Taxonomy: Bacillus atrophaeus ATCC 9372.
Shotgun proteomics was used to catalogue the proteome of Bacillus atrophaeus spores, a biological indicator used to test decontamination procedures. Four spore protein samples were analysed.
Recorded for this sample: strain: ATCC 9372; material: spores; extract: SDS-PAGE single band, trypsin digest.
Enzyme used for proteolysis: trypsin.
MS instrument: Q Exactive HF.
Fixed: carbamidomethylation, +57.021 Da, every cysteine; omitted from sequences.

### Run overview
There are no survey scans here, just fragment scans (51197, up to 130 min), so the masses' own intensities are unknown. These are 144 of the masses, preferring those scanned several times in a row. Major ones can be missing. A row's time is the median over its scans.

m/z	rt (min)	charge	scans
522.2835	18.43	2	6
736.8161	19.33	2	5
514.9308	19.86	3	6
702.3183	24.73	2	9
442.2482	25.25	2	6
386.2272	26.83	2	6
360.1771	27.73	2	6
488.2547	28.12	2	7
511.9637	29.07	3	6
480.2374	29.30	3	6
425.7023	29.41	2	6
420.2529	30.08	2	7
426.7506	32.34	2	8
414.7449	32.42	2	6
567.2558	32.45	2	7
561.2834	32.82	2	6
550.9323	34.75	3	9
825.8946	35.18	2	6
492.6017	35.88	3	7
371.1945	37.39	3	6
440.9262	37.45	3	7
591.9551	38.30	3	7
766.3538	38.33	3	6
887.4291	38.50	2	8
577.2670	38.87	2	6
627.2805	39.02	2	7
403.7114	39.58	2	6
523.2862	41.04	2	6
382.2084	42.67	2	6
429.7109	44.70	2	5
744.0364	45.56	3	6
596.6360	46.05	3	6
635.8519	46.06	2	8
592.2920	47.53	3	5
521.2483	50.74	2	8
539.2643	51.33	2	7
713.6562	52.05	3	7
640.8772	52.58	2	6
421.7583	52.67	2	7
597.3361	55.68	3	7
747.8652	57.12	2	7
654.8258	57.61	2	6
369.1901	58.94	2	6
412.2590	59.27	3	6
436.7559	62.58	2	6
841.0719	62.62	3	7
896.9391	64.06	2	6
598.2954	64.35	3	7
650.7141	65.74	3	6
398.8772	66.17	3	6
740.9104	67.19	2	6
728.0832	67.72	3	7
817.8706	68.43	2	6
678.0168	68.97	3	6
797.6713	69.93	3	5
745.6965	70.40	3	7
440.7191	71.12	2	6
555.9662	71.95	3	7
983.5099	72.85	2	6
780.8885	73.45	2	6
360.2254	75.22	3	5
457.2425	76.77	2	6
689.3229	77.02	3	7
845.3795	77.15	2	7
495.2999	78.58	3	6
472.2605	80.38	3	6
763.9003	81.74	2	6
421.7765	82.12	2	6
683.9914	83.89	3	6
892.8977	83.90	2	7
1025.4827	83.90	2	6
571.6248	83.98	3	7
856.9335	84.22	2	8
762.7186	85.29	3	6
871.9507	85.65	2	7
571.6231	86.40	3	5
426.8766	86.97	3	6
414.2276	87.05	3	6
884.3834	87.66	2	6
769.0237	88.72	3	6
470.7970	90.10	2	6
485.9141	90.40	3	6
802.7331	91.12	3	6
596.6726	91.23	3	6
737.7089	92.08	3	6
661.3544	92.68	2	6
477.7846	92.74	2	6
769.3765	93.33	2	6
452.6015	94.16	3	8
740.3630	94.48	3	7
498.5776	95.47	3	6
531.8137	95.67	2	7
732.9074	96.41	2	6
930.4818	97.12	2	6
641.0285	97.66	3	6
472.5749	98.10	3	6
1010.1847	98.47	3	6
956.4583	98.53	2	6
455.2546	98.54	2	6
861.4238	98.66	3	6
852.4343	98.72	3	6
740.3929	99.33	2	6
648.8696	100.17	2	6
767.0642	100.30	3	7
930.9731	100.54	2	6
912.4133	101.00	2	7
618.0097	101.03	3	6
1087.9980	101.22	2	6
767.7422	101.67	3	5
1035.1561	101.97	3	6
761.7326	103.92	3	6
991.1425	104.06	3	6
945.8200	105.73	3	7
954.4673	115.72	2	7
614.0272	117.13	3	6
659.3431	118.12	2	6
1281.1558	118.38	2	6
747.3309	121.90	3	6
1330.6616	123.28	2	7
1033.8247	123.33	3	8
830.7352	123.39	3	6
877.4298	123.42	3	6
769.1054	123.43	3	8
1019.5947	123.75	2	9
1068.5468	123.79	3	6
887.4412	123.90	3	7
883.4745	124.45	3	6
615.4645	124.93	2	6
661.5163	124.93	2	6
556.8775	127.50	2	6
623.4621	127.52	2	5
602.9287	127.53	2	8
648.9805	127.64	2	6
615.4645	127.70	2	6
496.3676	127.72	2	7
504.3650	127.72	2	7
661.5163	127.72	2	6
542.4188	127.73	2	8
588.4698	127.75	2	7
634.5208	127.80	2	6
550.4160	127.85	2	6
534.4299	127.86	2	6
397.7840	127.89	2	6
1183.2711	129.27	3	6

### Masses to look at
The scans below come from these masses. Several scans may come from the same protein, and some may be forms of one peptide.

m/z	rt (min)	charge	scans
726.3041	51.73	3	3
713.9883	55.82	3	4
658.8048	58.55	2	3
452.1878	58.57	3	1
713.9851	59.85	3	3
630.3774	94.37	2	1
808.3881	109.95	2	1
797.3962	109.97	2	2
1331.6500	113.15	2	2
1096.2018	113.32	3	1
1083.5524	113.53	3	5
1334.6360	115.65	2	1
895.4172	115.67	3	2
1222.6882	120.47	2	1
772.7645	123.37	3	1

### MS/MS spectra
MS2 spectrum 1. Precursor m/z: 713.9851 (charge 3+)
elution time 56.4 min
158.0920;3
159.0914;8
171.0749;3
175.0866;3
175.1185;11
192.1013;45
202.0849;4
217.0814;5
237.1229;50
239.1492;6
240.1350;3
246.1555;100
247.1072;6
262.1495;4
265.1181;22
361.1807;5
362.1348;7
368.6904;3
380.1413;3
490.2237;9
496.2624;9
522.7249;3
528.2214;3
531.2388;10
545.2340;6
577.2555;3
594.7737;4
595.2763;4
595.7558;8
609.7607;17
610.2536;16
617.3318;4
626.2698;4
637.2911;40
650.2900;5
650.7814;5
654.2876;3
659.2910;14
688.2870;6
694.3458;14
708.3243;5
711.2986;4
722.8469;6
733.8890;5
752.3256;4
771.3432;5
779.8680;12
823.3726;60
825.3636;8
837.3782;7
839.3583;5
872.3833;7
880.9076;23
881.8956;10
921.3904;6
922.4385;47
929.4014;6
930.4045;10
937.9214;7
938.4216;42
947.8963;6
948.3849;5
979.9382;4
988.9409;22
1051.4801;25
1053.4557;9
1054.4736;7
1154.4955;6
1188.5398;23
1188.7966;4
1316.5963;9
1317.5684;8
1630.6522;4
Explained peaks: y1 = 175.12, y2 = 246.16, y3 = 361.18, y4 = 490.22, y5 = 637.29, y6 = 823.37, y7 = 922.44, y8 = 1051.48, y9 = 1188.54, y9(2+) = 594.77, y10 = 1316.60, y11(2+) = 722.85, y12(2+) = 779.87, y13(2+) = 837.38, y14(2+) = 880.91, y15(2+) = 938.42, y16(2+) = 988.94, b2 = 265.12, b3 = 380.14, b9(2+) = 545.23, b10(2+) = 609.76, b11 = 1317.57, b11(2+) = 659.29, b12(2+) = 752.33, b15(2+) = 947.90, y1-NH3 = 158.09, y14-NH3(2+) = 872.38, y15-H2O(2+) = 929.40, y16-H2O(2+) = 979.94, b2-H2O = 247.11, b3-H2O = 362.13, b11-H2O(2+) = 650.29, b11-NH3(2+) = 650.78, a2 = 237.12, int. TD = 217.08, imm. W = 159.09, y9(2+) iso1 = 595.28
Best hit: YTDSN[+0.9840]NKQHEVWFEDAR (0.95)
From: Spore peptidoglycan hydrolase (BATR1942_18690, A0ABN3ZFU9)

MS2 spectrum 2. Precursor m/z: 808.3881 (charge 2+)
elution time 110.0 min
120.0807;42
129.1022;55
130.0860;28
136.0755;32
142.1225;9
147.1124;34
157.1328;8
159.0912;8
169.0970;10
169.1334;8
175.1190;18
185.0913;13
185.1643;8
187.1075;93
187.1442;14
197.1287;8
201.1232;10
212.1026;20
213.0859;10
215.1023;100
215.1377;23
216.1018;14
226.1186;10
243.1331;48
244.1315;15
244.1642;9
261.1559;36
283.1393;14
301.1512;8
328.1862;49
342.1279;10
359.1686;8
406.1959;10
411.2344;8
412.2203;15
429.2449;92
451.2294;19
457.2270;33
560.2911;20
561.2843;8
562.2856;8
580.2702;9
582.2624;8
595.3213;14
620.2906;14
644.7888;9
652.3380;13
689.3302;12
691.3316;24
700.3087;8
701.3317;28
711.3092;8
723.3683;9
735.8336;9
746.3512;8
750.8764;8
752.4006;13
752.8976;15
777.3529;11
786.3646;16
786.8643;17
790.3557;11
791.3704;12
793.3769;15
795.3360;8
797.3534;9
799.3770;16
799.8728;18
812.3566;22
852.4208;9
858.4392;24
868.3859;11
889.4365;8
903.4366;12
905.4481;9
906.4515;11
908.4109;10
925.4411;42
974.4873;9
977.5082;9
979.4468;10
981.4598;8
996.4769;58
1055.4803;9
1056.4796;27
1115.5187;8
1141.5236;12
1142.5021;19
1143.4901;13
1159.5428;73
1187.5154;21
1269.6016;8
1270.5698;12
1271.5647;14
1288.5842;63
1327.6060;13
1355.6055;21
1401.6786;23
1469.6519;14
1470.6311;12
Explained peaks: y1 = 147.11, y2 = 261.16, y4 = 429.24, y5 = 560.29, y6 = 711.31, y7 = 812.36, y8 = 925.44, y9 = 996.48, y10 = 1159.54, y10(2+) = 580.27, y11 = 1288.58, y11(2+) = 644.79, y12 = 1401.68, y12(2+) = 701.33, y13(2+) = 750.88, b2 = 215.10, b3 = 328.19, b4 = 457.23, b5 = 620.29, b6 = 691.33, b8 = 905.45, b9 = 1056.48, b10 = 1187.52, b12 = 1355.61, b13 = 1469.65, y1-H2O = 129.10, y1-NH3 = 130.09, y2-NH3 = 244.13, y4-H2O = 411.23, y4-NH3 = 412.22, y7-NH3 = 795.34, y8-NH3 = 908.41, y9-NH3 = 979.45, y10-H2O = 1141.52, y10-NH3 = 1142.50, y11-H2O = 1270.57, y11-NH3 = 1271.56, a2 = 187.11, precursor-H2O(2+) = 799.38, precursor-NH3(2+) = 799.87, int. PA = 169.10, int. LT-CO = 187.14, int. LT-H2O = 197.13, int. LT = 215.14, int. IE = 243.13, int. PAN = 283.14, int. IEY = 406.20, imm. Y = 136.08
Best hit: DVIEYALTEMPANK + a sodium ion in place of a proton (+21.982 Da) (site open) (0.90)
From: Spore peptidoglycan hydrolase (BATR1942_18690, A0ABN3ZFU9)

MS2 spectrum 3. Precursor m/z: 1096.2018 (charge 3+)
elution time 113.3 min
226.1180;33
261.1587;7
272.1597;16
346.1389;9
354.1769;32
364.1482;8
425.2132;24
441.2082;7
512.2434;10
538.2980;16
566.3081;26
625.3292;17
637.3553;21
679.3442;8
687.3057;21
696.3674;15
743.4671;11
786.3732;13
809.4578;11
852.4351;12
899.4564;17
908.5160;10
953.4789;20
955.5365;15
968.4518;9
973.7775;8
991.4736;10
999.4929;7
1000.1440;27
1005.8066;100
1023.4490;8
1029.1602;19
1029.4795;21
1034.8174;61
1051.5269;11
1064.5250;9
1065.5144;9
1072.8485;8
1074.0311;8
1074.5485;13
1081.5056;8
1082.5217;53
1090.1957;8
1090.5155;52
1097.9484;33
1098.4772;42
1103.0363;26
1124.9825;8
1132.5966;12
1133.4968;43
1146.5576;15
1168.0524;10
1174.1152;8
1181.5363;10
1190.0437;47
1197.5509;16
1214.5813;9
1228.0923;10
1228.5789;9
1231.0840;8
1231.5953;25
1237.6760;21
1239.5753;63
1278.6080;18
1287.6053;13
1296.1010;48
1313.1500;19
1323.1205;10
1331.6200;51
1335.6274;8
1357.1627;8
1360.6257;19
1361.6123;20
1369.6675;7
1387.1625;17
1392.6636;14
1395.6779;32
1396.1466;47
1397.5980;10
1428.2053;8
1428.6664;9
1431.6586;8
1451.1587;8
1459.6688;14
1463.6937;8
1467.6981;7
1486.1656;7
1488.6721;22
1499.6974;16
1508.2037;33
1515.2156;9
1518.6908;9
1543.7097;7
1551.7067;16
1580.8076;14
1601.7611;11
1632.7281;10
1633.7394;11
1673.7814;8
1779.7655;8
Explained peaks: none
Best hit: no confident match

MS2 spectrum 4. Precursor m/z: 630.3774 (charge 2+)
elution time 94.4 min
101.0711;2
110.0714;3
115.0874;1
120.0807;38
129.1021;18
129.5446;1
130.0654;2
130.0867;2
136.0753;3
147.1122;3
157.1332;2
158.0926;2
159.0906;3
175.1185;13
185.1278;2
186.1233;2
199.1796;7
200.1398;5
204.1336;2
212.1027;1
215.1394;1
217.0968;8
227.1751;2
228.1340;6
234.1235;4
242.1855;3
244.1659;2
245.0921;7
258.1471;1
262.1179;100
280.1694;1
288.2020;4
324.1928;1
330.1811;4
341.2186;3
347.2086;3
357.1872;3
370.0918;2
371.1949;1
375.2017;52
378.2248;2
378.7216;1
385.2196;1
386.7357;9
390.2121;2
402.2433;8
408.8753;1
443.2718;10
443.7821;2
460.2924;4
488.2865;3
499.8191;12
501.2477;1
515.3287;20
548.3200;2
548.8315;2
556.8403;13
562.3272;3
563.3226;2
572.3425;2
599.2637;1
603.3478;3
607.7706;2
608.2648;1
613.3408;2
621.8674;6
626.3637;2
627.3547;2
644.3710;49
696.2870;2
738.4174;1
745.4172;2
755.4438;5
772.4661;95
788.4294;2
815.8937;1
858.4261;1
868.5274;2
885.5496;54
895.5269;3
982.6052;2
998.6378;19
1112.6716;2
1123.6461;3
Explained peaks: y1 = 175.12, y2 = 288.20, y3 = 402.24, y4 = 515.33, y5 = 644.37, y6 = 772.47, y6(2+) = 386.74, y7 = 885.55, y8 = 998.64, y8(2+) = 499.82, y9 = 1112.67, y9(2+) = 556.84, b2 = 262.12, b3 = 375.20, b4 = 488.29, b6 = 745.42, y1-NH3 = 158.09, y3-NH3 = 385.22, y5-H2O = 626.36, y6-NH3 = 755.44, y6-NH3(2+) = 378.22, y7-NH3 = 868.53, b2-NH3 = 245.09, b3-H2O = 357.19, a2 = 234.12, a3 = 347.21, a4 = 460.29, precursor-NH3(2+) = 621.87, int. LI-CO = 199.18, int. NL-CO = 200.14, int. LI = 227.18, int. NL = 228.13, int. IK = 242.19, int. NLI = 341.22, imm. F = 120.08
Best hit: FNLIKELNLR (0.99)
From: Spore peptidoglycan hydrolase (BATR1942_18690, A0ABN3ZFU9)

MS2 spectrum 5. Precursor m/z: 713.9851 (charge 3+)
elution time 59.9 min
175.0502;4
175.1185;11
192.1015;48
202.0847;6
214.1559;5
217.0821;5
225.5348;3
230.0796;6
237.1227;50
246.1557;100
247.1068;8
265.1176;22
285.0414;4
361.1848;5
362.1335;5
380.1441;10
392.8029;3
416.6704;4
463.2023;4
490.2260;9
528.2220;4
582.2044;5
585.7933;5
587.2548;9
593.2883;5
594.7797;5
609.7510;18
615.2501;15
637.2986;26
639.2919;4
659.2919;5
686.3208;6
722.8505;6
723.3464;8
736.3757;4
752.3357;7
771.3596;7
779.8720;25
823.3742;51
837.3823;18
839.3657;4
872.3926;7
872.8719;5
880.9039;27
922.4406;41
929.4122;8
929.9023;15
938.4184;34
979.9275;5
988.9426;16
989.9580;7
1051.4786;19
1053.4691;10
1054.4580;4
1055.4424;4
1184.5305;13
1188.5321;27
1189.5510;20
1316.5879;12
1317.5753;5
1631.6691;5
Same precursor as scan 1, but 3 min later. Shared peaks include scan 1's y9(2+), y10, y11(2+), y12(2+), y13(2+), y14(2+), y15(2+) and y16(2+).
Explained peaks: y1 = 175.12, y2 = 246.16, y3 = 361.18, y4 = 490.23, y5 = 637.30, y6 = 823.37, y7 = 922.44, y8 = 1051.48, y9 = 1188.53, y9(2+) = 594.78, y10 = 1316.59, y11(2+) = 722.85, y12(2+) = 779.87, y13(2+) = 837.38, y14(2+) = 880.90, y15(2+) = 938.42, y16(2+) = 988.94, b2 = 265.12, b3 = 380.14, b5 = 582.20, b10(2+) = 609.75, b11 = 1317.58, b11(2+) = 659.29, b12(2+) = 752.34, y12-NH3(2+) = 771.36, y14-NH3(2+) = 872.39, y15-H2O(2+) = 929.41, y15-NH3(2+) = 929.90, y16-H2O(2+) = 979.93, b2-H2O = 247.11, b3-H2O = 362.13, a2 = 237.12, int. TD = 217.08, y11(2+) iso1 = 723.35
Best hit: YTDSN[+0.9840]NKQHEVWFEDAR (0.98)
From: Spore peptidoglycan hydrolase (BATR1942_18690, A0ABN3ZFU9)

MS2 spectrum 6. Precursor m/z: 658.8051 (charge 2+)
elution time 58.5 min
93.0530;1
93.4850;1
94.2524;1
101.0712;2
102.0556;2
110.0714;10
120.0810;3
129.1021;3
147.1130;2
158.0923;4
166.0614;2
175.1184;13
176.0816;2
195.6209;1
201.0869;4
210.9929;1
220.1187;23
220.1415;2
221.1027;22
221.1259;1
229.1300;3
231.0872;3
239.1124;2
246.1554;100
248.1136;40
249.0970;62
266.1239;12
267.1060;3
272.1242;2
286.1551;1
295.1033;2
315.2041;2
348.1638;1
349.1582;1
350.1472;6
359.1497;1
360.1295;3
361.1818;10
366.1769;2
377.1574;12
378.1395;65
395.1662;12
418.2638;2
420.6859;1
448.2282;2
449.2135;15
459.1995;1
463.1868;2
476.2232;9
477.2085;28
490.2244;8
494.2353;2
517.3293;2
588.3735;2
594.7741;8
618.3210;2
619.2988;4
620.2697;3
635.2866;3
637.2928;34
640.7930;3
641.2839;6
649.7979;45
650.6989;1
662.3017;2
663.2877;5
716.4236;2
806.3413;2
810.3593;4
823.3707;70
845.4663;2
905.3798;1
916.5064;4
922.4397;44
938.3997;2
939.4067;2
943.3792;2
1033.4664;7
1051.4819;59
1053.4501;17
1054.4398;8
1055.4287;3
Compared with scan 1, the neutral mass is about 823.34 Da lighter. Shared peaks include scan 1's y2, y3, y4, y5, y6, y7, y8 and y9(2+). Moved by the same mass: scan 1's b11 to 494.24 (b4 here).
Explained peaks: y1 = 175.12, y2 = 246.16, y3 = 361.18, y4 = 490.22, y5 = 637.29, y6 = 823.37, y7 = 922.44, y8 = 1051.48, y9(2+) = 594.77, b2 = 266.12, b3 = 395.17, b4 = 494.24, y1-NH3 = 158.09, y2-NH3 = 229.13, y5-NH3 = 620.27, y6-NH3 = 806.34, y8-H2O = 1033.47, b2-H2O = 248.11, b2-NH3 = 249.10, b3-H2O = 377.16, b3-NH3 = 378.14, b4-H2O = 476.22, b4-NH3 = 477.21, b5-H2O = 662.30, b5-NH3 = 663.29, b6-NH3 = 810.36, a1 = 101.07, precursor-H2O(2+) = 649.80, int. HE-CO = 239.11, int. HE = 267.11, int. VW = 286.16, int. HEV-H2O = 348.16, int. HEV = 366.18, imm. E = 102.06, imm. H = 110.07, imm. F = 120.08
Best hit: QHEVWFEDAR (0.99)
From: Spore peptidoglycan hydrolase (BATR1942_18690, A0ABN3ZFU9)

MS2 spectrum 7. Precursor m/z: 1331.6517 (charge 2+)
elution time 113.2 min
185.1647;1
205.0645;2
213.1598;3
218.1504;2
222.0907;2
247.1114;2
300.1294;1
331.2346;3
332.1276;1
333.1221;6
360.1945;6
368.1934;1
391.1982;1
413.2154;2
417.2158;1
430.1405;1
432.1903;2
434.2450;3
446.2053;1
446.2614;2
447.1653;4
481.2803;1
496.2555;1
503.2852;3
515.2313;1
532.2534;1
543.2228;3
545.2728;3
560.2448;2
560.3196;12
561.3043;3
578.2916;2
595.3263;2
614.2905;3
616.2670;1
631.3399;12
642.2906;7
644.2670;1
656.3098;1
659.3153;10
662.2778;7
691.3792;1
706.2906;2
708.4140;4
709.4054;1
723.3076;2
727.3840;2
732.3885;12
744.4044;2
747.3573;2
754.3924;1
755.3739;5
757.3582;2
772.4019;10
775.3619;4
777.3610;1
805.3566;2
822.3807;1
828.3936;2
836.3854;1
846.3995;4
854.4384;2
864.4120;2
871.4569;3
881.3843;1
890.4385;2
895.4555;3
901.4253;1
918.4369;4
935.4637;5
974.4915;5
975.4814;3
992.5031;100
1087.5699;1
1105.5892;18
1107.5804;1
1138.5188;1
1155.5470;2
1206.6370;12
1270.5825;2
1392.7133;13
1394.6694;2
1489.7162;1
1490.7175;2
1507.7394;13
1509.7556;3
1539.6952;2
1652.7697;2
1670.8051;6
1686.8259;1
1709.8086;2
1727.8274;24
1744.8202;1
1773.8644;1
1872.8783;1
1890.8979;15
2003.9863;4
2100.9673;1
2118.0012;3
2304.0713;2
Explained peaks: y2 = 218.15, y3 = 331.23, y4 = 446.26, y5 = 503.29, y7 = 631.34, y8 = 732.39, y9 = 895.46, y11 = 1105.59, y12 = 1206.64, y13 = 1392.71, y14 = 1507.74, y16 = 1727.83, y16(2+) = 864.41, y17 = 1890.90, y18 = 2003.99, y19 = 2118.00, b2 = 213.16, b3 = 360.19, b4 = 417.22, b5 = 545.27, b6 = 659.32, b7 = 772.40, b8 = 935.46, b10 = 1155.55, b11 = 1270.58, b14 = 1670.81, y10-NH3 = 975.48, y11-H2O = 1087.57, y14-H2O = 1489.72, y14-NH3 = 1490.72, y16-H2O = 1709.81, y17-H2O = 1872.88, y19-NH3 = 2100.97, b5-CH4SO = 481.28, b6-NH3 = 642.29, b7-H2O = 754.39, b7-NH3 = 755.37, b8-NH3 = 918.44, b10-NH3 = 1138.52, b13-H2O = 1539.70, b14-H2O = 1652.77, a2 = 185.16, a7 = 744.40, int. M[+15.9949]G = 205.06, int. VM[+15.9949] = 247.11, int. GQN = 300.13, int. M[+15.9949]GQ = 333.12, int. NLY = 391.20, int. GQNL = 413.22, int. VM[+15.9949]GQ = 432.19, int. M[+15.9949]GQN = 447.17
Best hit: IVM[+15.9949]GQNLYGYDWTLPYTAGGDLAK (0.99)
From: Spore peptidoglycan hydrolase (BATR1942_18690, A0ABN3ZFU9)

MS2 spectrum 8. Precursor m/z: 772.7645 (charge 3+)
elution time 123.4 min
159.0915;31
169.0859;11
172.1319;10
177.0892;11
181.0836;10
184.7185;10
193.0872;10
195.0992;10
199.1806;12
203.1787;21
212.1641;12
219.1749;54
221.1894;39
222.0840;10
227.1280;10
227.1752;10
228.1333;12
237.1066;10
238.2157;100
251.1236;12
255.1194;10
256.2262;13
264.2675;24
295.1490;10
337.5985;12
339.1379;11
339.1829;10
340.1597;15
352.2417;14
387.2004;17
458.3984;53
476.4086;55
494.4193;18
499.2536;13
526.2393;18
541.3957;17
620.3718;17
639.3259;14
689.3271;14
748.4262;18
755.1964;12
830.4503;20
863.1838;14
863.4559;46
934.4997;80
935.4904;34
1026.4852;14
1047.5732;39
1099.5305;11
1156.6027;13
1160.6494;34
Explained peaks: y5 = 620.37, y6 = 748.43, y7 = 863.46, y8 = 934.50, y9 = 1047.57, y10 = 1160.65, b10 = 1156.60, b9-NH3 = 1026.49, int. PQN = 340.16, int. PQNW = 526.24, imm. W = 159.09
Best hit: LGLSFPQNWLLIADQFNIVK (0.90)
From: Spore peptidoglycan hydrolase (BATR1942_18690, A0ABN3ZFU9)

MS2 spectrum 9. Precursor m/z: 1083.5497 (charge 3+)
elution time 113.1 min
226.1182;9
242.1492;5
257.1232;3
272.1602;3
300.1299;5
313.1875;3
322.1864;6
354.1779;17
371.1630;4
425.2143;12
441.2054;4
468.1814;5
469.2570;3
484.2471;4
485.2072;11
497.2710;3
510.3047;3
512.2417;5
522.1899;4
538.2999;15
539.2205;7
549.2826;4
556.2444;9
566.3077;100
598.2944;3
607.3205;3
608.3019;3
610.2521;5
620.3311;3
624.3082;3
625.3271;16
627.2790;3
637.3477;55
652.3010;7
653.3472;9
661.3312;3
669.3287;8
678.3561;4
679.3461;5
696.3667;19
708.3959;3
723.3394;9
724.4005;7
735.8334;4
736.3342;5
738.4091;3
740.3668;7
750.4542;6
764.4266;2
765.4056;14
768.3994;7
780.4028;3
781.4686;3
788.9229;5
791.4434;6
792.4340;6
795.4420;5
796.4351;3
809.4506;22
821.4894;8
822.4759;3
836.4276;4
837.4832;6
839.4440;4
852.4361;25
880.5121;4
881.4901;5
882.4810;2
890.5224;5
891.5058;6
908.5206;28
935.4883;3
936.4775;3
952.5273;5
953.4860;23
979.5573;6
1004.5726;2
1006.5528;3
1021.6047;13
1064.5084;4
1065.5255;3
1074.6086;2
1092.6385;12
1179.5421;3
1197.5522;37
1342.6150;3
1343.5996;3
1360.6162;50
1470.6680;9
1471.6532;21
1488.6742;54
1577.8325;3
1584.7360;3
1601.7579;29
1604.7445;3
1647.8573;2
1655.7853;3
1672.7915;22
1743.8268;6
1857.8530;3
Explained peaks: y2 = 322.19, y3 = 469.26, y4 = 566.31, y5 = 637.35, y6 = 765.41, y7 = 852.44, y8 = 953.49, y10 = 1197.55, y11 = 1360.62, y12 = 1488.67, y13 = 1601.76, y14 = 1672.79, y15 = 1743.83, b3 = 272.16, b5 = 497.27, b6 = 625.33, b7 = 696.37, b8 = 809.45, b9 = 908.52, b10 = 1021.60, b11 = 1092.64, y4-NH3 = 549.28, y9-H2O = 1064.51, y10-H2O = 1179.54, y11-H2O = 1342.62, y11-NH3 = 1343.60, y12-H2O = 1470.67, y12-NH3 = 1471.65, y12-H2O(2+) = 735.83, y12-NH3(2+) = 736.33, y13-NH3 = 1584.74, y14-NH3 = 1655.79, b6-H2O = 607.32, b6-NH3 = 608.30, b7-H2O = 678.36, b7-NH3 = 679.35, b8-H2O = 791.44, b10-NH3 = 1004.57, int. PQ = 226.12, int. IQ = 242.15, int. QQ = 257.12, int. GQN = 300.13, int. QAI = 313.19, int. PQQ = 354.18, int. PQQA = 425.21, int. SPQQ = 441.21, int. PQQAI = 538.30
Best hit: ALSPQQAIVLAGQNNAAIQYDETSQAPFFR (0.99)
From: Spore peptidoglycan hydrolase (BATR1942_18690, A0ABN3ZFU9)

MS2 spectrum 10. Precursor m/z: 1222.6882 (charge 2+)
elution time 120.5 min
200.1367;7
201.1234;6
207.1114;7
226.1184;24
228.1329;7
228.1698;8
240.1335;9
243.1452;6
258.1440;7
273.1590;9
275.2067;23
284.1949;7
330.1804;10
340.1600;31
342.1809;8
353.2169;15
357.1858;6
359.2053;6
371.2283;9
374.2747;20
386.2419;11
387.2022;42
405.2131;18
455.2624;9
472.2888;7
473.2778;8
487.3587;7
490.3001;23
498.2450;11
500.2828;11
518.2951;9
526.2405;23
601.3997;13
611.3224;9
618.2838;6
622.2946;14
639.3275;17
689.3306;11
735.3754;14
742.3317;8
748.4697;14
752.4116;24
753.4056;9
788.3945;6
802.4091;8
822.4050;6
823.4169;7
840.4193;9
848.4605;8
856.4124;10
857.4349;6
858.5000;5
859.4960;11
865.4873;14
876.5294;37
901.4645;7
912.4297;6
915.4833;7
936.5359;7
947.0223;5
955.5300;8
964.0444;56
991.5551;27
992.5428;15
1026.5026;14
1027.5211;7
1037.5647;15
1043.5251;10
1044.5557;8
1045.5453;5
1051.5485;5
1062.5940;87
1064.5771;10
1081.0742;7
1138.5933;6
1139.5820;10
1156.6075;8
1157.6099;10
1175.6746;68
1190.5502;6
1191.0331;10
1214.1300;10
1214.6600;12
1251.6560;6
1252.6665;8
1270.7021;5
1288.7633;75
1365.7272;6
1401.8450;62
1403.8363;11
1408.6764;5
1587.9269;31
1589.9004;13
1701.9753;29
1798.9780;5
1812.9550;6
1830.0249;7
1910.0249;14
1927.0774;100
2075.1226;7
Relative to scan 8, the neutral mass is about 128.09 Da heavier. The peaks in common include scan 8's b10. Shifted by that mass: that scan's y5 to 748.47 (y6 here), y6 to 876.53 (y7 here), y7 to 991.56 (y8 here), y8 to 1062.59 (y9 here), y9 to 1175.67 (y10 here).
Explained peaks: y2 = 275.21, y3 = 374.27, y4 = 487.36, y5 = 601.40, y6 = 748.47, y7 = 876.53, y8 = 991.56, y9 = 1062.59, y10 = 1175.67, y11 = 1288.76, y12 = 1401.85, y13 = 1587.93, y14 = 1701.98, y15 = 1830.02, y16 = 1927.08, y16(2+) = 964.04, y17(2+) = 1037.56, b3 = 284.19, b4 = 371.23, b5 = 518.30, b9 = 1043.53, b10 = 1156.61, y7-NH3 = 859.50, y16-NH3 = 1910.02, y16-NH3(2+) = 955.53, b4-H2O = 353.22, b5-H2O = 500.28, b8-NH3 = 840.42, b9-NH3 = 1026.50, b10-H2O = 1138.59, b10-NH3 = 1139.58, b11-NH3 = 1252.67, a5 = 490.30, int. NI-CO = 200.14, int. LS = 201.12, int. PQ = 226.12, int. NI = 228.13, int. VK = 228.17, int. GLS-H2O = 240.13, int. GLS = 258.14, int. PQN = 340.16, int. GLSF = 405.21, int. PQNW = 526.24, int. PQNWL = 639.33, int. PQNWLL = 752.41, b10 iso1 = 1157.61
Best hit: LGLSFPQNWLLIADQFNIVKK (0.99)
From: Spore peptidoglycan hydrolase (BATR1942_18690, A0ABN3ZFU9)

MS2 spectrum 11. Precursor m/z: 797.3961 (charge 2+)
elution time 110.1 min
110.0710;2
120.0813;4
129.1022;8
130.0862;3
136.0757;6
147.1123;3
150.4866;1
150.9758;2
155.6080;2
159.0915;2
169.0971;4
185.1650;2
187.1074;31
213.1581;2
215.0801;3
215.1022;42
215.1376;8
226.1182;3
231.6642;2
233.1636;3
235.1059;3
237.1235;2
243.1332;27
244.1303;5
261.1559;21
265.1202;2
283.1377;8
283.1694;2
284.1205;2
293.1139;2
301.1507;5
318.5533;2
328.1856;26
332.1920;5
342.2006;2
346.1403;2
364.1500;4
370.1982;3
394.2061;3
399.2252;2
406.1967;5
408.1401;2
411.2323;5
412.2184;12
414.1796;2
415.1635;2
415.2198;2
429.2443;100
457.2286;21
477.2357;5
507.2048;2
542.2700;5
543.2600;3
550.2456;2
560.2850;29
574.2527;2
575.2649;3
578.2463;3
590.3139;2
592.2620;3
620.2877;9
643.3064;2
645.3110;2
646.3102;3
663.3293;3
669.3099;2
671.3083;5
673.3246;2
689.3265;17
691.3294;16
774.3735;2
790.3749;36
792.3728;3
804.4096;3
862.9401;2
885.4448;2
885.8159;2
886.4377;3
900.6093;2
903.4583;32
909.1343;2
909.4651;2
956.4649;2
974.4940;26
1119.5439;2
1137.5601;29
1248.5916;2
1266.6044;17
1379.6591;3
Compared with scan 2, this peptide measures about 21.98 Da lighter. The peaks in common include that scan's b3, b4, b5, b6, y1, y2, y4 and y5. Shifted by that mass: that scan's y6 to 689.33, y7 to 790.37, y8 to 903.46, y9 to 974.49, y10 to 1137.56.
Explained peaks: y1 = 147.11, y2 = 261.16, y3 = 332.19, y4 = 429.24, y5 = 560.29, y6 = 689.33, y7 = 790.37, y8 = 903.46, y9 = 974.49, y10 = 1137.56, y11 = 1266.60, b2 = 215.10, b3 = 328.19, b4 = 457.23, b5 = 620.29, b6 = 691.33, b7 = 804.41, y1-H2O = 129.10, y1-NH3 = 130.09, y2-NH3 = 244.13, y4-H2O = 411.23, y4-NH3 = 412.22, y5-NH3 = 543.26, y8-H2O = 885.44, y8-NH3 = 886.44, y10-H2O = 1119.54, y11-H2O = 1248.59, a2 = 187.11, a6 = 663.33, int. PA = 169.10, int. VI-CO = 185.17, int. VI = 213.16, int. LT = 215.14, int. YA = 235.11, int. IE = 243.13, int. EY-CO = 265.12, int. PAN = 283.14, int. EY = 293.11, int. VIE = 342.20, int. EYA-H2O = 346.14, int. EYA = 364.15, int. IEY = 406.20, int. MPAN = 414.18, int. ALTE = 415.22, int. IEYA = 477.24, imm. Y = 136.08
Best hit: DVIEYALTEMPANK (0.99)
From: Spore peptidoglycan hydrolase (BATR1942_18690, A0ABN3ZFU9)

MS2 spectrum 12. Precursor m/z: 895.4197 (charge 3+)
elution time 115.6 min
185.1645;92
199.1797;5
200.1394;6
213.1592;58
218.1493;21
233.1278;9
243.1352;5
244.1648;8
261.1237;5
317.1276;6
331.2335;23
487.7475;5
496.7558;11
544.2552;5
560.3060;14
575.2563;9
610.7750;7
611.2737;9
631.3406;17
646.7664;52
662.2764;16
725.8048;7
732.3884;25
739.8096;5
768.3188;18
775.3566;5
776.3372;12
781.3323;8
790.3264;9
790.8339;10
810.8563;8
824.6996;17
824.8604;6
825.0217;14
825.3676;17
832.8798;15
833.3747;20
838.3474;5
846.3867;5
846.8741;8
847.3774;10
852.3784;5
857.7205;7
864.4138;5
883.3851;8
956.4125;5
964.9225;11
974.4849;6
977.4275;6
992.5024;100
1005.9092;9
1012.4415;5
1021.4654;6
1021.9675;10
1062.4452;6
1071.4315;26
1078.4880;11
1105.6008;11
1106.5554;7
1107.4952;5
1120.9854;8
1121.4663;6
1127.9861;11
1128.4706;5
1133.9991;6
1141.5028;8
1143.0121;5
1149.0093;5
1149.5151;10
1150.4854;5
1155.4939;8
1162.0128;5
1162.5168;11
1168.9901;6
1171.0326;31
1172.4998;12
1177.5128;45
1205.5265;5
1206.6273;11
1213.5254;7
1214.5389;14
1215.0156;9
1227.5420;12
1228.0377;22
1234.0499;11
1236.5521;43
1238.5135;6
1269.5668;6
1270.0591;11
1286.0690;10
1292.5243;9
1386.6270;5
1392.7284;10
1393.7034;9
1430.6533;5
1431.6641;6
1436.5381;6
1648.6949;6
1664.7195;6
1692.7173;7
Relative to scan 7, this peptide measures about 21.95 Da heavier. Recurring here: scan 7's b2, y2, y3, y7, y8, y11, y12 and y13. Shifted by that mass: scan 7's b11 to 1292.52, b14 to 1692.72.
Explained peaks: y2 = 218.15, y3 = 331.23, y6 = 560.31, y7 = 631.34, y8 = 732.39, y10 = 992.50, y10(2+) = 496.76, y11 = 1105.60, y12 = 1206.63, y13 = 1392.73, y16(2+) = 883.39, y17(2+) = 964.92, y18(2+) = 1021.47, y19(2+) = 1078.49, y21(2+) = 1171.03, y22(2+) = 1236.55, y22(3+) = 824.70, y23(2+) = 1286.07, y23(3+) = 857.72, b2 = 213.16, b11 = 1292.52, b14 = 1692.72, y2-H2O = 200.14, y5-H2O(2+) = 243.14, y10-H2O = 974.48, y10-H2O(2+) = 487.75, y17-NH3(2+) = 956.41, y20-NH3(2+) = 1134.00, y21-H2O(2+) = 1162.01, y21-NH3(2+) = 1162.52, y22-H2O(2+) = 1227.54, y22-NH3(2+) = 1228.04, a2 = 185.16, int. PY-CO = 233.13, int. PY = 261.12, int. MGQ = 317.13, y18(2+) iso1 = 1021.97
Best hit: IVMGQNLYGYDWTLPYTAGGDLAK plus a potassium ion in place of a proton (+37.956 Da), site not determined (0.90)
From: Spore peptidoglycan hydrolase (BATR1942_18690, A0ABN3ZFU9)

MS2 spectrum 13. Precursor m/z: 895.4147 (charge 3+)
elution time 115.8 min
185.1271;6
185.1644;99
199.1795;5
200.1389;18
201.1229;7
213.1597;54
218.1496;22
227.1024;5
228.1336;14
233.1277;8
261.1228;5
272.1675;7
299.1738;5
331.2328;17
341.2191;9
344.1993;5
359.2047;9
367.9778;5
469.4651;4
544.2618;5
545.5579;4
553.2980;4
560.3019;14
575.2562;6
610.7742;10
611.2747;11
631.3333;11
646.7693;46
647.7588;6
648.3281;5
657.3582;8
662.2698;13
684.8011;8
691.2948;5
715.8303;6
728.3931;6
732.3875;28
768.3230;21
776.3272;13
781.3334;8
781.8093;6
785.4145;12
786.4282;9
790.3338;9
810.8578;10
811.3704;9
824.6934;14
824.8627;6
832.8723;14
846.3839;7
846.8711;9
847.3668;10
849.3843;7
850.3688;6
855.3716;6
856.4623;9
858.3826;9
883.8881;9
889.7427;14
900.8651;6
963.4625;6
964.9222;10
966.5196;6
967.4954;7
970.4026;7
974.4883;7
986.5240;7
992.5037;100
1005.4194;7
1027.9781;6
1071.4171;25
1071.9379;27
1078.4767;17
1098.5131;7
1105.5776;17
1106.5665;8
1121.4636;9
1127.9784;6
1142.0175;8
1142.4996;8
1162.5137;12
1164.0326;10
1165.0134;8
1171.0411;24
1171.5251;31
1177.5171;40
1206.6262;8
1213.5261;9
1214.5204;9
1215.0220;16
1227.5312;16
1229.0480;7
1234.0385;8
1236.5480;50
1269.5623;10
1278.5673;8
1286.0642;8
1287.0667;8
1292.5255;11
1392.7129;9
The same precursor as scan 12 and at about the same time. A modification may sit on another residue here, which would move the fragments between the two sites. The peaks in common include that scan's y12, y13, y17(2+), y19(2+), y21(2+), y22(2+), y22(3+) and y23(2+).
Explained peaks: y2 = 218.15, y3 = 331.23, y6 = 560.30, y7 = 631.33, y8 = 732.39, y10 = 992.50, y11 = 1105.58, y11(2+) = 553.30, y12 = 1206.63, y13 = 1392.71, y17(2+) = 964.92, y19(2+) = 1078.48, y20(2+) = 1142.50, y21(2+) = 1171.04, y22(2+) = 1236.55, y22(3+) = 824.69, y23(2+) = 1286.06, b2 = 213.16, b3 = 344.20, b11 = 1292.53, y2-H2O = 200.14, y2-NH3 = 201.12, y10-H2O = 974.49, y21-NH3(2+) = 1162.51, y22-H2O(2+) = 1227.53, a2 = 185.16, precursor-NH3(3+) = 889.74, int. LA = 185.13, int. NL = 228.13, int. PY-CO = 233.13, int. PY = 261.12
Best hit: IVMGQNLYGYDWTLPYTAGGDLAK and a calcium ion in place of two protons (+37.947 Da), position not fixed by the fragments (0.90)
From: Spore peptidoglycan hydrolase (BATR1942_18690, A0ABN3ZFU9)

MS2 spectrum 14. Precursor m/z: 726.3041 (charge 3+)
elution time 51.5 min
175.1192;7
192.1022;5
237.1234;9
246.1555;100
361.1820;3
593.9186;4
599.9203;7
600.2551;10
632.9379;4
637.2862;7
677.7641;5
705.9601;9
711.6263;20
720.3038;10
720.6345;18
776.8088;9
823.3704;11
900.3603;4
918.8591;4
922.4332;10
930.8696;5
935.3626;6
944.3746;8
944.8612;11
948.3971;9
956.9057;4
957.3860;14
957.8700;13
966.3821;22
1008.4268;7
Against scan 1, this peptide measures about 36.96 Da heavier. Recurring here: that scan's y1, y2, y3, y5 and y7. Moved by the same mass, divided by the ion's charge: that scan's b11(2+) to 677.76, b15(2+) to 966.38, y15(2+) to 956.91.
Explained peaks: y1 = 175.12, y2 = 246.16, y3 = 361.18, y5 = 637.29, y7 = 922.43, y14(3+) = 599.92, y15(2+) = 956.91, b7 = 823.37, b11(2+) = 677.76, b15(2+) = 966.38, y15-NH3(2+) = 948.40, b14-NH3(2+) = 900.36, b15-H2O(2+) = 957.39, b15-NH3(2+) = 957.87, a2 = 237.12, precursor-H2O(3+) = 720.30, precursor-NH3(3+) = 720.63, y14(3+) iso1 = 600.26
Best hit: YTDSNNKQHEVWFEDAR with a calcium ion in place of two protons (+37.947 Da) (unlocalised) (0.90)
From: Spore peptidoglycan hydrolase (BATR1942_18690, A0ABN3ZFU9)

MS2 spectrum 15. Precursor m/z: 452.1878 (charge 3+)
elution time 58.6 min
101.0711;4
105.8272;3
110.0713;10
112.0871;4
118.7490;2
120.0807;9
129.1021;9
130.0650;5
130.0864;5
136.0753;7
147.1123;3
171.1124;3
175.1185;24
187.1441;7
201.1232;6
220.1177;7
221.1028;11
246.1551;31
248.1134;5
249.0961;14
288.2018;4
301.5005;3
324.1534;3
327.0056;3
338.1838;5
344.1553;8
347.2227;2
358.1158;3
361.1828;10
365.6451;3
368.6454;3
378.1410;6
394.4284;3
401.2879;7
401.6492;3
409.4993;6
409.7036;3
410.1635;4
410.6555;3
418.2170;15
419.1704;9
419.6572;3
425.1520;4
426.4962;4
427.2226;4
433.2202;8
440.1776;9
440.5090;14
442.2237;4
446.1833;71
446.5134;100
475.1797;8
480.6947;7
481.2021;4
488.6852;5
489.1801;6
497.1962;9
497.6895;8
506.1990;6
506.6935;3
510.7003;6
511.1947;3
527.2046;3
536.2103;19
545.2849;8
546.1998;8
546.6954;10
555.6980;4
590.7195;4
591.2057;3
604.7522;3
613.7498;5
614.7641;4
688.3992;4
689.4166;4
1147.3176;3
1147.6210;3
Against scan 6, this peptide measures about 37.95 Da heavier. The peaks in common include scan 6's y1, y2 and y3. Moved by the same mass, divided by the ion's charge: scan 6's y9(2+) to 613.75.
Explained peaks: y1 = 175.12, y2 = 246.16, y3 = 361.18, y7(2+) = 480.69, y9(2+) = 613.75, y9(3+) = 409.50, b7(2+) = 497.69, b9(2+) = 590.72, y3-NH3 = 344.16, y8-H2O(2+) = 536.21, b2-H2O = 248.11, b2-NH3 = 249.10, b3-NH3 = 378.14, b7-H2O(2+) = 488.69, b7-NH3(2+) = 489.18, b8-H2O(2+) = 546.20, b8-NH3(2+) = 546.70, a1 = 101.07, precursor-H2O(3+) = 446.18, precursor-NH3(3+) = 446.51, int. VWF = 433.22, imm. H = 110.07, imm. R-NH3 = 112.09, imm. F = 120.08
Best hit: QHEVWFEDAR + a calcium ion in place of two protons (+37.947 Da) (site open) (0.90)
From: Spore peptidoglycan hydrolase (BATR1942_18690, A0ABN3ZFU9)

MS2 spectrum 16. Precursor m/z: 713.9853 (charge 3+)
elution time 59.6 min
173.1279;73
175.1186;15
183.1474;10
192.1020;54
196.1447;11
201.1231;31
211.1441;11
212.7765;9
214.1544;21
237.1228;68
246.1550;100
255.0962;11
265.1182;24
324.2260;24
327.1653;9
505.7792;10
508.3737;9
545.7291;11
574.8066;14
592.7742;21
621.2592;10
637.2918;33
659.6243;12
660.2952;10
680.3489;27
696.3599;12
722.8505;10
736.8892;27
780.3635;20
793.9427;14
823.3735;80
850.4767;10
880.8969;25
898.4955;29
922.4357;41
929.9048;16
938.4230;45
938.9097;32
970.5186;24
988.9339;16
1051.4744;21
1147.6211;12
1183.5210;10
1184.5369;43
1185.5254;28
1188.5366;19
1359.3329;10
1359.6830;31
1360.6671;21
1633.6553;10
The same precursor as scan 1, but 3 min later. A modification may sit on another residue here, which would move the fragments between the two sites. Shared peaks include that scan's y6, y7, y8, y9, y11(2+), y14(2+), y15(2+) and y16(2+).
Explained peaks: y1 = 175.12, y2 = 246.16, y5 = 637.29, y6 = 823.37, y7 = 922.44, y8 = 1051.47, y9 = 1188.54, y11(2+) = 722.85, y12(2+) = 780.36, y14(2+) = 880.90, y15(2+) = 938.42, y16(2+) = 988.93, y16(3+) = 659.62, b2 = 265.12, y15-NH3(2+) = 929.90, a2 = 237.12
Best hit: YTDSNN[+0.9840]KQHEVWFEDAR (0.95)
From: Spore peptidoglycan hydrolase (BATR1942_18690, A0ABN3ZFU9)

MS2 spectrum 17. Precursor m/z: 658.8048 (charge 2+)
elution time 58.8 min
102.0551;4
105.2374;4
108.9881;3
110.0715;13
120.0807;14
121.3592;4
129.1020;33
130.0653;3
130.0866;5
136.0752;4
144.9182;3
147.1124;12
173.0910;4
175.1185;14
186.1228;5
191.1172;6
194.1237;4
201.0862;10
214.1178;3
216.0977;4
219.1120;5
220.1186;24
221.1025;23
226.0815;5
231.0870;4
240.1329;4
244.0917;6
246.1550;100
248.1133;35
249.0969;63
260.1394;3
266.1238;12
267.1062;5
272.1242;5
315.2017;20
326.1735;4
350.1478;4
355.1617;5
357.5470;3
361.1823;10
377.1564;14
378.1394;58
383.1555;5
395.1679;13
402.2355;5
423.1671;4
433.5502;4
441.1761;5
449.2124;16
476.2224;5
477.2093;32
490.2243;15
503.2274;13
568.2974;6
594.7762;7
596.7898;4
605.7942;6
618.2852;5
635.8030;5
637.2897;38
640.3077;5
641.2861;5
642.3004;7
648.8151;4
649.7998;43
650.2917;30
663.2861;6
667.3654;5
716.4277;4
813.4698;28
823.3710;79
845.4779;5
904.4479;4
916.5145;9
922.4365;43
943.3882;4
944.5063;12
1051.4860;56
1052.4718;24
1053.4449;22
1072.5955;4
Same precursor as scan 6 and at about the same time. Shared peaks include scan 6's y2, y3, y4, y5, y6, y7, y8 and y9(2+).
Explained peaks: y1 = 175.12, y2 = 246.16, y3 = 361.18, y4 = 490.22, y5 = 637.29, y6 = 823.37, y7 = 922.44, y8 = 1051.49, y9(2+) = 594.78, b2 = 266.12, b3 = 395.17, b2-H2O = 248.11, b2-NH3 = 249.10, b3-H2O = 377.16, b3-NH3 = 378.14, b4-H2O = 476.22, b4-NH3 = 477.21, b5-NH3 = 663.29, b8-H2O = 1053.44, precursor-H2O(2+) = 649.80, precursor-NH3(2+) = 650.29, int. HE = 267.11, imm. E = 102.06, imm. H = 110.07, imm. F = 120.08
Best hit: QHEVWFEDAR (0.99)
From: Spore peptidoglycan hydrolase (BATR1942_18690, A0ABN3ZFU9)

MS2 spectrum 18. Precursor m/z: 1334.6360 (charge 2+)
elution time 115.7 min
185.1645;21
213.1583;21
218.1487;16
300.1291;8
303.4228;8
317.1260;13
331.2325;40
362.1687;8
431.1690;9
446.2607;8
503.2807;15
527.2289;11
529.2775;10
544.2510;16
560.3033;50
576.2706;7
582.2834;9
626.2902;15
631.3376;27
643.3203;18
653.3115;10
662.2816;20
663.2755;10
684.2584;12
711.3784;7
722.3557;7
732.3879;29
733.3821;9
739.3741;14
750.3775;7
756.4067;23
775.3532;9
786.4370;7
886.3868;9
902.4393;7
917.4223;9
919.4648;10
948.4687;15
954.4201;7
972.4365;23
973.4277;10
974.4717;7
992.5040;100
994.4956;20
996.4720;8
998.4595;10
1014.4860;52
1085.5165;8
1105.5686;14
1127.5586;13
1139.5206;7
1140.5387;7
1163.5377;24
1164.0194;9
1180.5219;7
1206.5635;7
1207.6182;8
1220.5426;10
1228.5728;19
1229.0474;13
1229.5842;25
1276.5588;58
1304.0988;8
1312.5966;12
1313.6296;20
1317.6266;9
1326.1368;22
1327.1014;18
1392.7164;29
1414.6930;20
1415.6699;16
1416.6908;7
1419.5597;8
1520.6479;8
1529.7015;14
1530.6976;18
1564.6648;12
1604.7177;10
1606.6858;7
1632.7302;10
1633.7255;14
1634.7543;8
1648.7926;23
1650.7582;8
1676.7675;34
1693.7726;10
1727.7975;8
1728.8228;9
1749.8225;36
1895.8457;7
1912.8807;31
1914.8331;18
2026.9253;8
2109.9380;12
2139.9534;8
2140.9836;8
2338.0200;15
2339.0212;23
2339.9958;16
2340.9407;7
Against scan 7, the neutral mass is about 5.97 Da heavier. Shared peaks include scan 7's y2, y3, y4, y5, y7, y8, y11 and y13. Shifted by that mass: scan 7's b11 to 1276.56, b14 to 1676.77.
Explained peaks: y2 = 218.15, y3 = 331.23, y4 = 446.26, y5 = 503.28, y6 = 560.30, y7 = 631.34, y8 = 732.39, y10 = 992.50, y11 = 1105.57, y13 = 1392.72, y14 = 1529.70, y16 = 1749.82, y17 = 1912.88, y22(2+) = 1228.57, b2 = 213.16, b5 = 529.28, b6 = 643.32, b7 = 756.41, b8 = 919.46, b11 = 1276.56, b14 = 1676.77, b21 = 2338.02, y17-NH3 = 1895.85, b6-NH3 = 626.29, b7-NH3 = 739.37, b8-NH3 = 902.44, a2 = 185.16, precursor-NH3(2+) = 1326.14, int. GQN = 300.13, int. MGQ = 317.13, int. PYT = 362.17, int. MGQN = 431.17, y14 iso1 = 1530.70, b21 iso1 = 2339.02
Best hit: IVMGQNLYGYDWTLPYTAGGDLAK + a sodium ion in place of a proton (+21.982 Da) (site open) (0.90)
From: Spore peptidoglycan hydrolase (BATR1942_18690, A0ABN3ZFU9)

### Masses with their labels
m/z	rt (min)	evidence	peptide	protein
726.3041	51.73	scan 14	YTDSNNKQHEVWFEDAR with a calcium ion in place of two protons (+37.947 Da); the site is not settled	Spore peptidoglycan hydrolase (A0ABN3ZFU9)
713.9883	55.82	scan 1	YTDSN[+0.9840]NKQHEVWFEDAR	Spore peptidoglycan hydrolase (A0ABN3ZFU9)
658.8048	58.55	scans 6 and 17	QHEVWFEDAR	Spore peptidoglycan hydrolase (A0ABN3ZFU9)
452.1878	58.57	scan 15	QHEVWFEDAR with a calcium ion in place of two protons (+37.947 Da) (unlocalised)	Spore peptidoglycan hydrolase (A0ABN3ZFU9)
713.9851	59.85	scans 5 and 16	YTDSN[+0.9840]NKQHEVWFEDAR	Spore peptidoglycan hydrolase (A0ABN3ZFU9)
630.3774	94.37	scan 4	FNLIKELNLR	Spore peptidoglycan hydrolase (A0ABN3ZFU9)
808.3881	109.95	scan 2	DVIEYALTEMPANK + a sodium ion in place of a proton (+21.982 Da) (site open)	Spore peptidoglycan hydrolase (A0ABN3ZFU9)
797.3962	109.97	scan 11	DVIEYALTEMPANK	Spore peptidoglycan hydrolase (A0ABN3ZFU9)
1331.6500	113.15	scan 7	IVM[+15.9949]GQNLYGYDWTLPYTAGGDLAK	Spore peptidoglycan hydrolase (A0ABN3ZFU9)
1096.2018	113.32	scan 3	not assigned	-
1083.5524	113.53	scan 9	ALSPQQAIVLAGQNNAAIQYDETSQAPFFR	Spore peptidoglycan hydrolase (A0ABN3ZFU9)
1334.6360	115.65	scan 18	IVMGQNLYGYDWTLPYTAGGDLAK and a sodium ion in place of a proton (+21.982 Da), position not fixed by the fragments	Spore peptidoglycan hydrolase (A0ABN3ZFU9)
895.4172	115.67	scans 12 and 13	IVMGQNLYGYDWTLPYTAGGDLAK plus a potassium ion in place of a proton (+37.956 Da), site not determined	Spore peptidoglycan hydrolase (A0ABN3ZFU9)
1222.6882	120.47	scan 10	LGLSFPQNWLLIADQFNIVKK	Spore peptidoglycan hydrolase (A0ABN3ZFU9)
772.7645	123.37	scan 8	LGLSFPQNWLLIADQFNIVK	Spore peptidoglycan hydrolase (A0ABN3ZFU9)

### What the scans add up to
- Scans 1, 2, 4, 5, 6, 7, 8, 9, 10, 11, 12, 13, 14, 15, 16, 17 and 18: 8 peptides of Spore peptidoglycan hydrolase (BATR1942_18690, A0ABN3ZFU9). These scans cover residues 297-381, 387-396 and 403-423 of its 426 residues.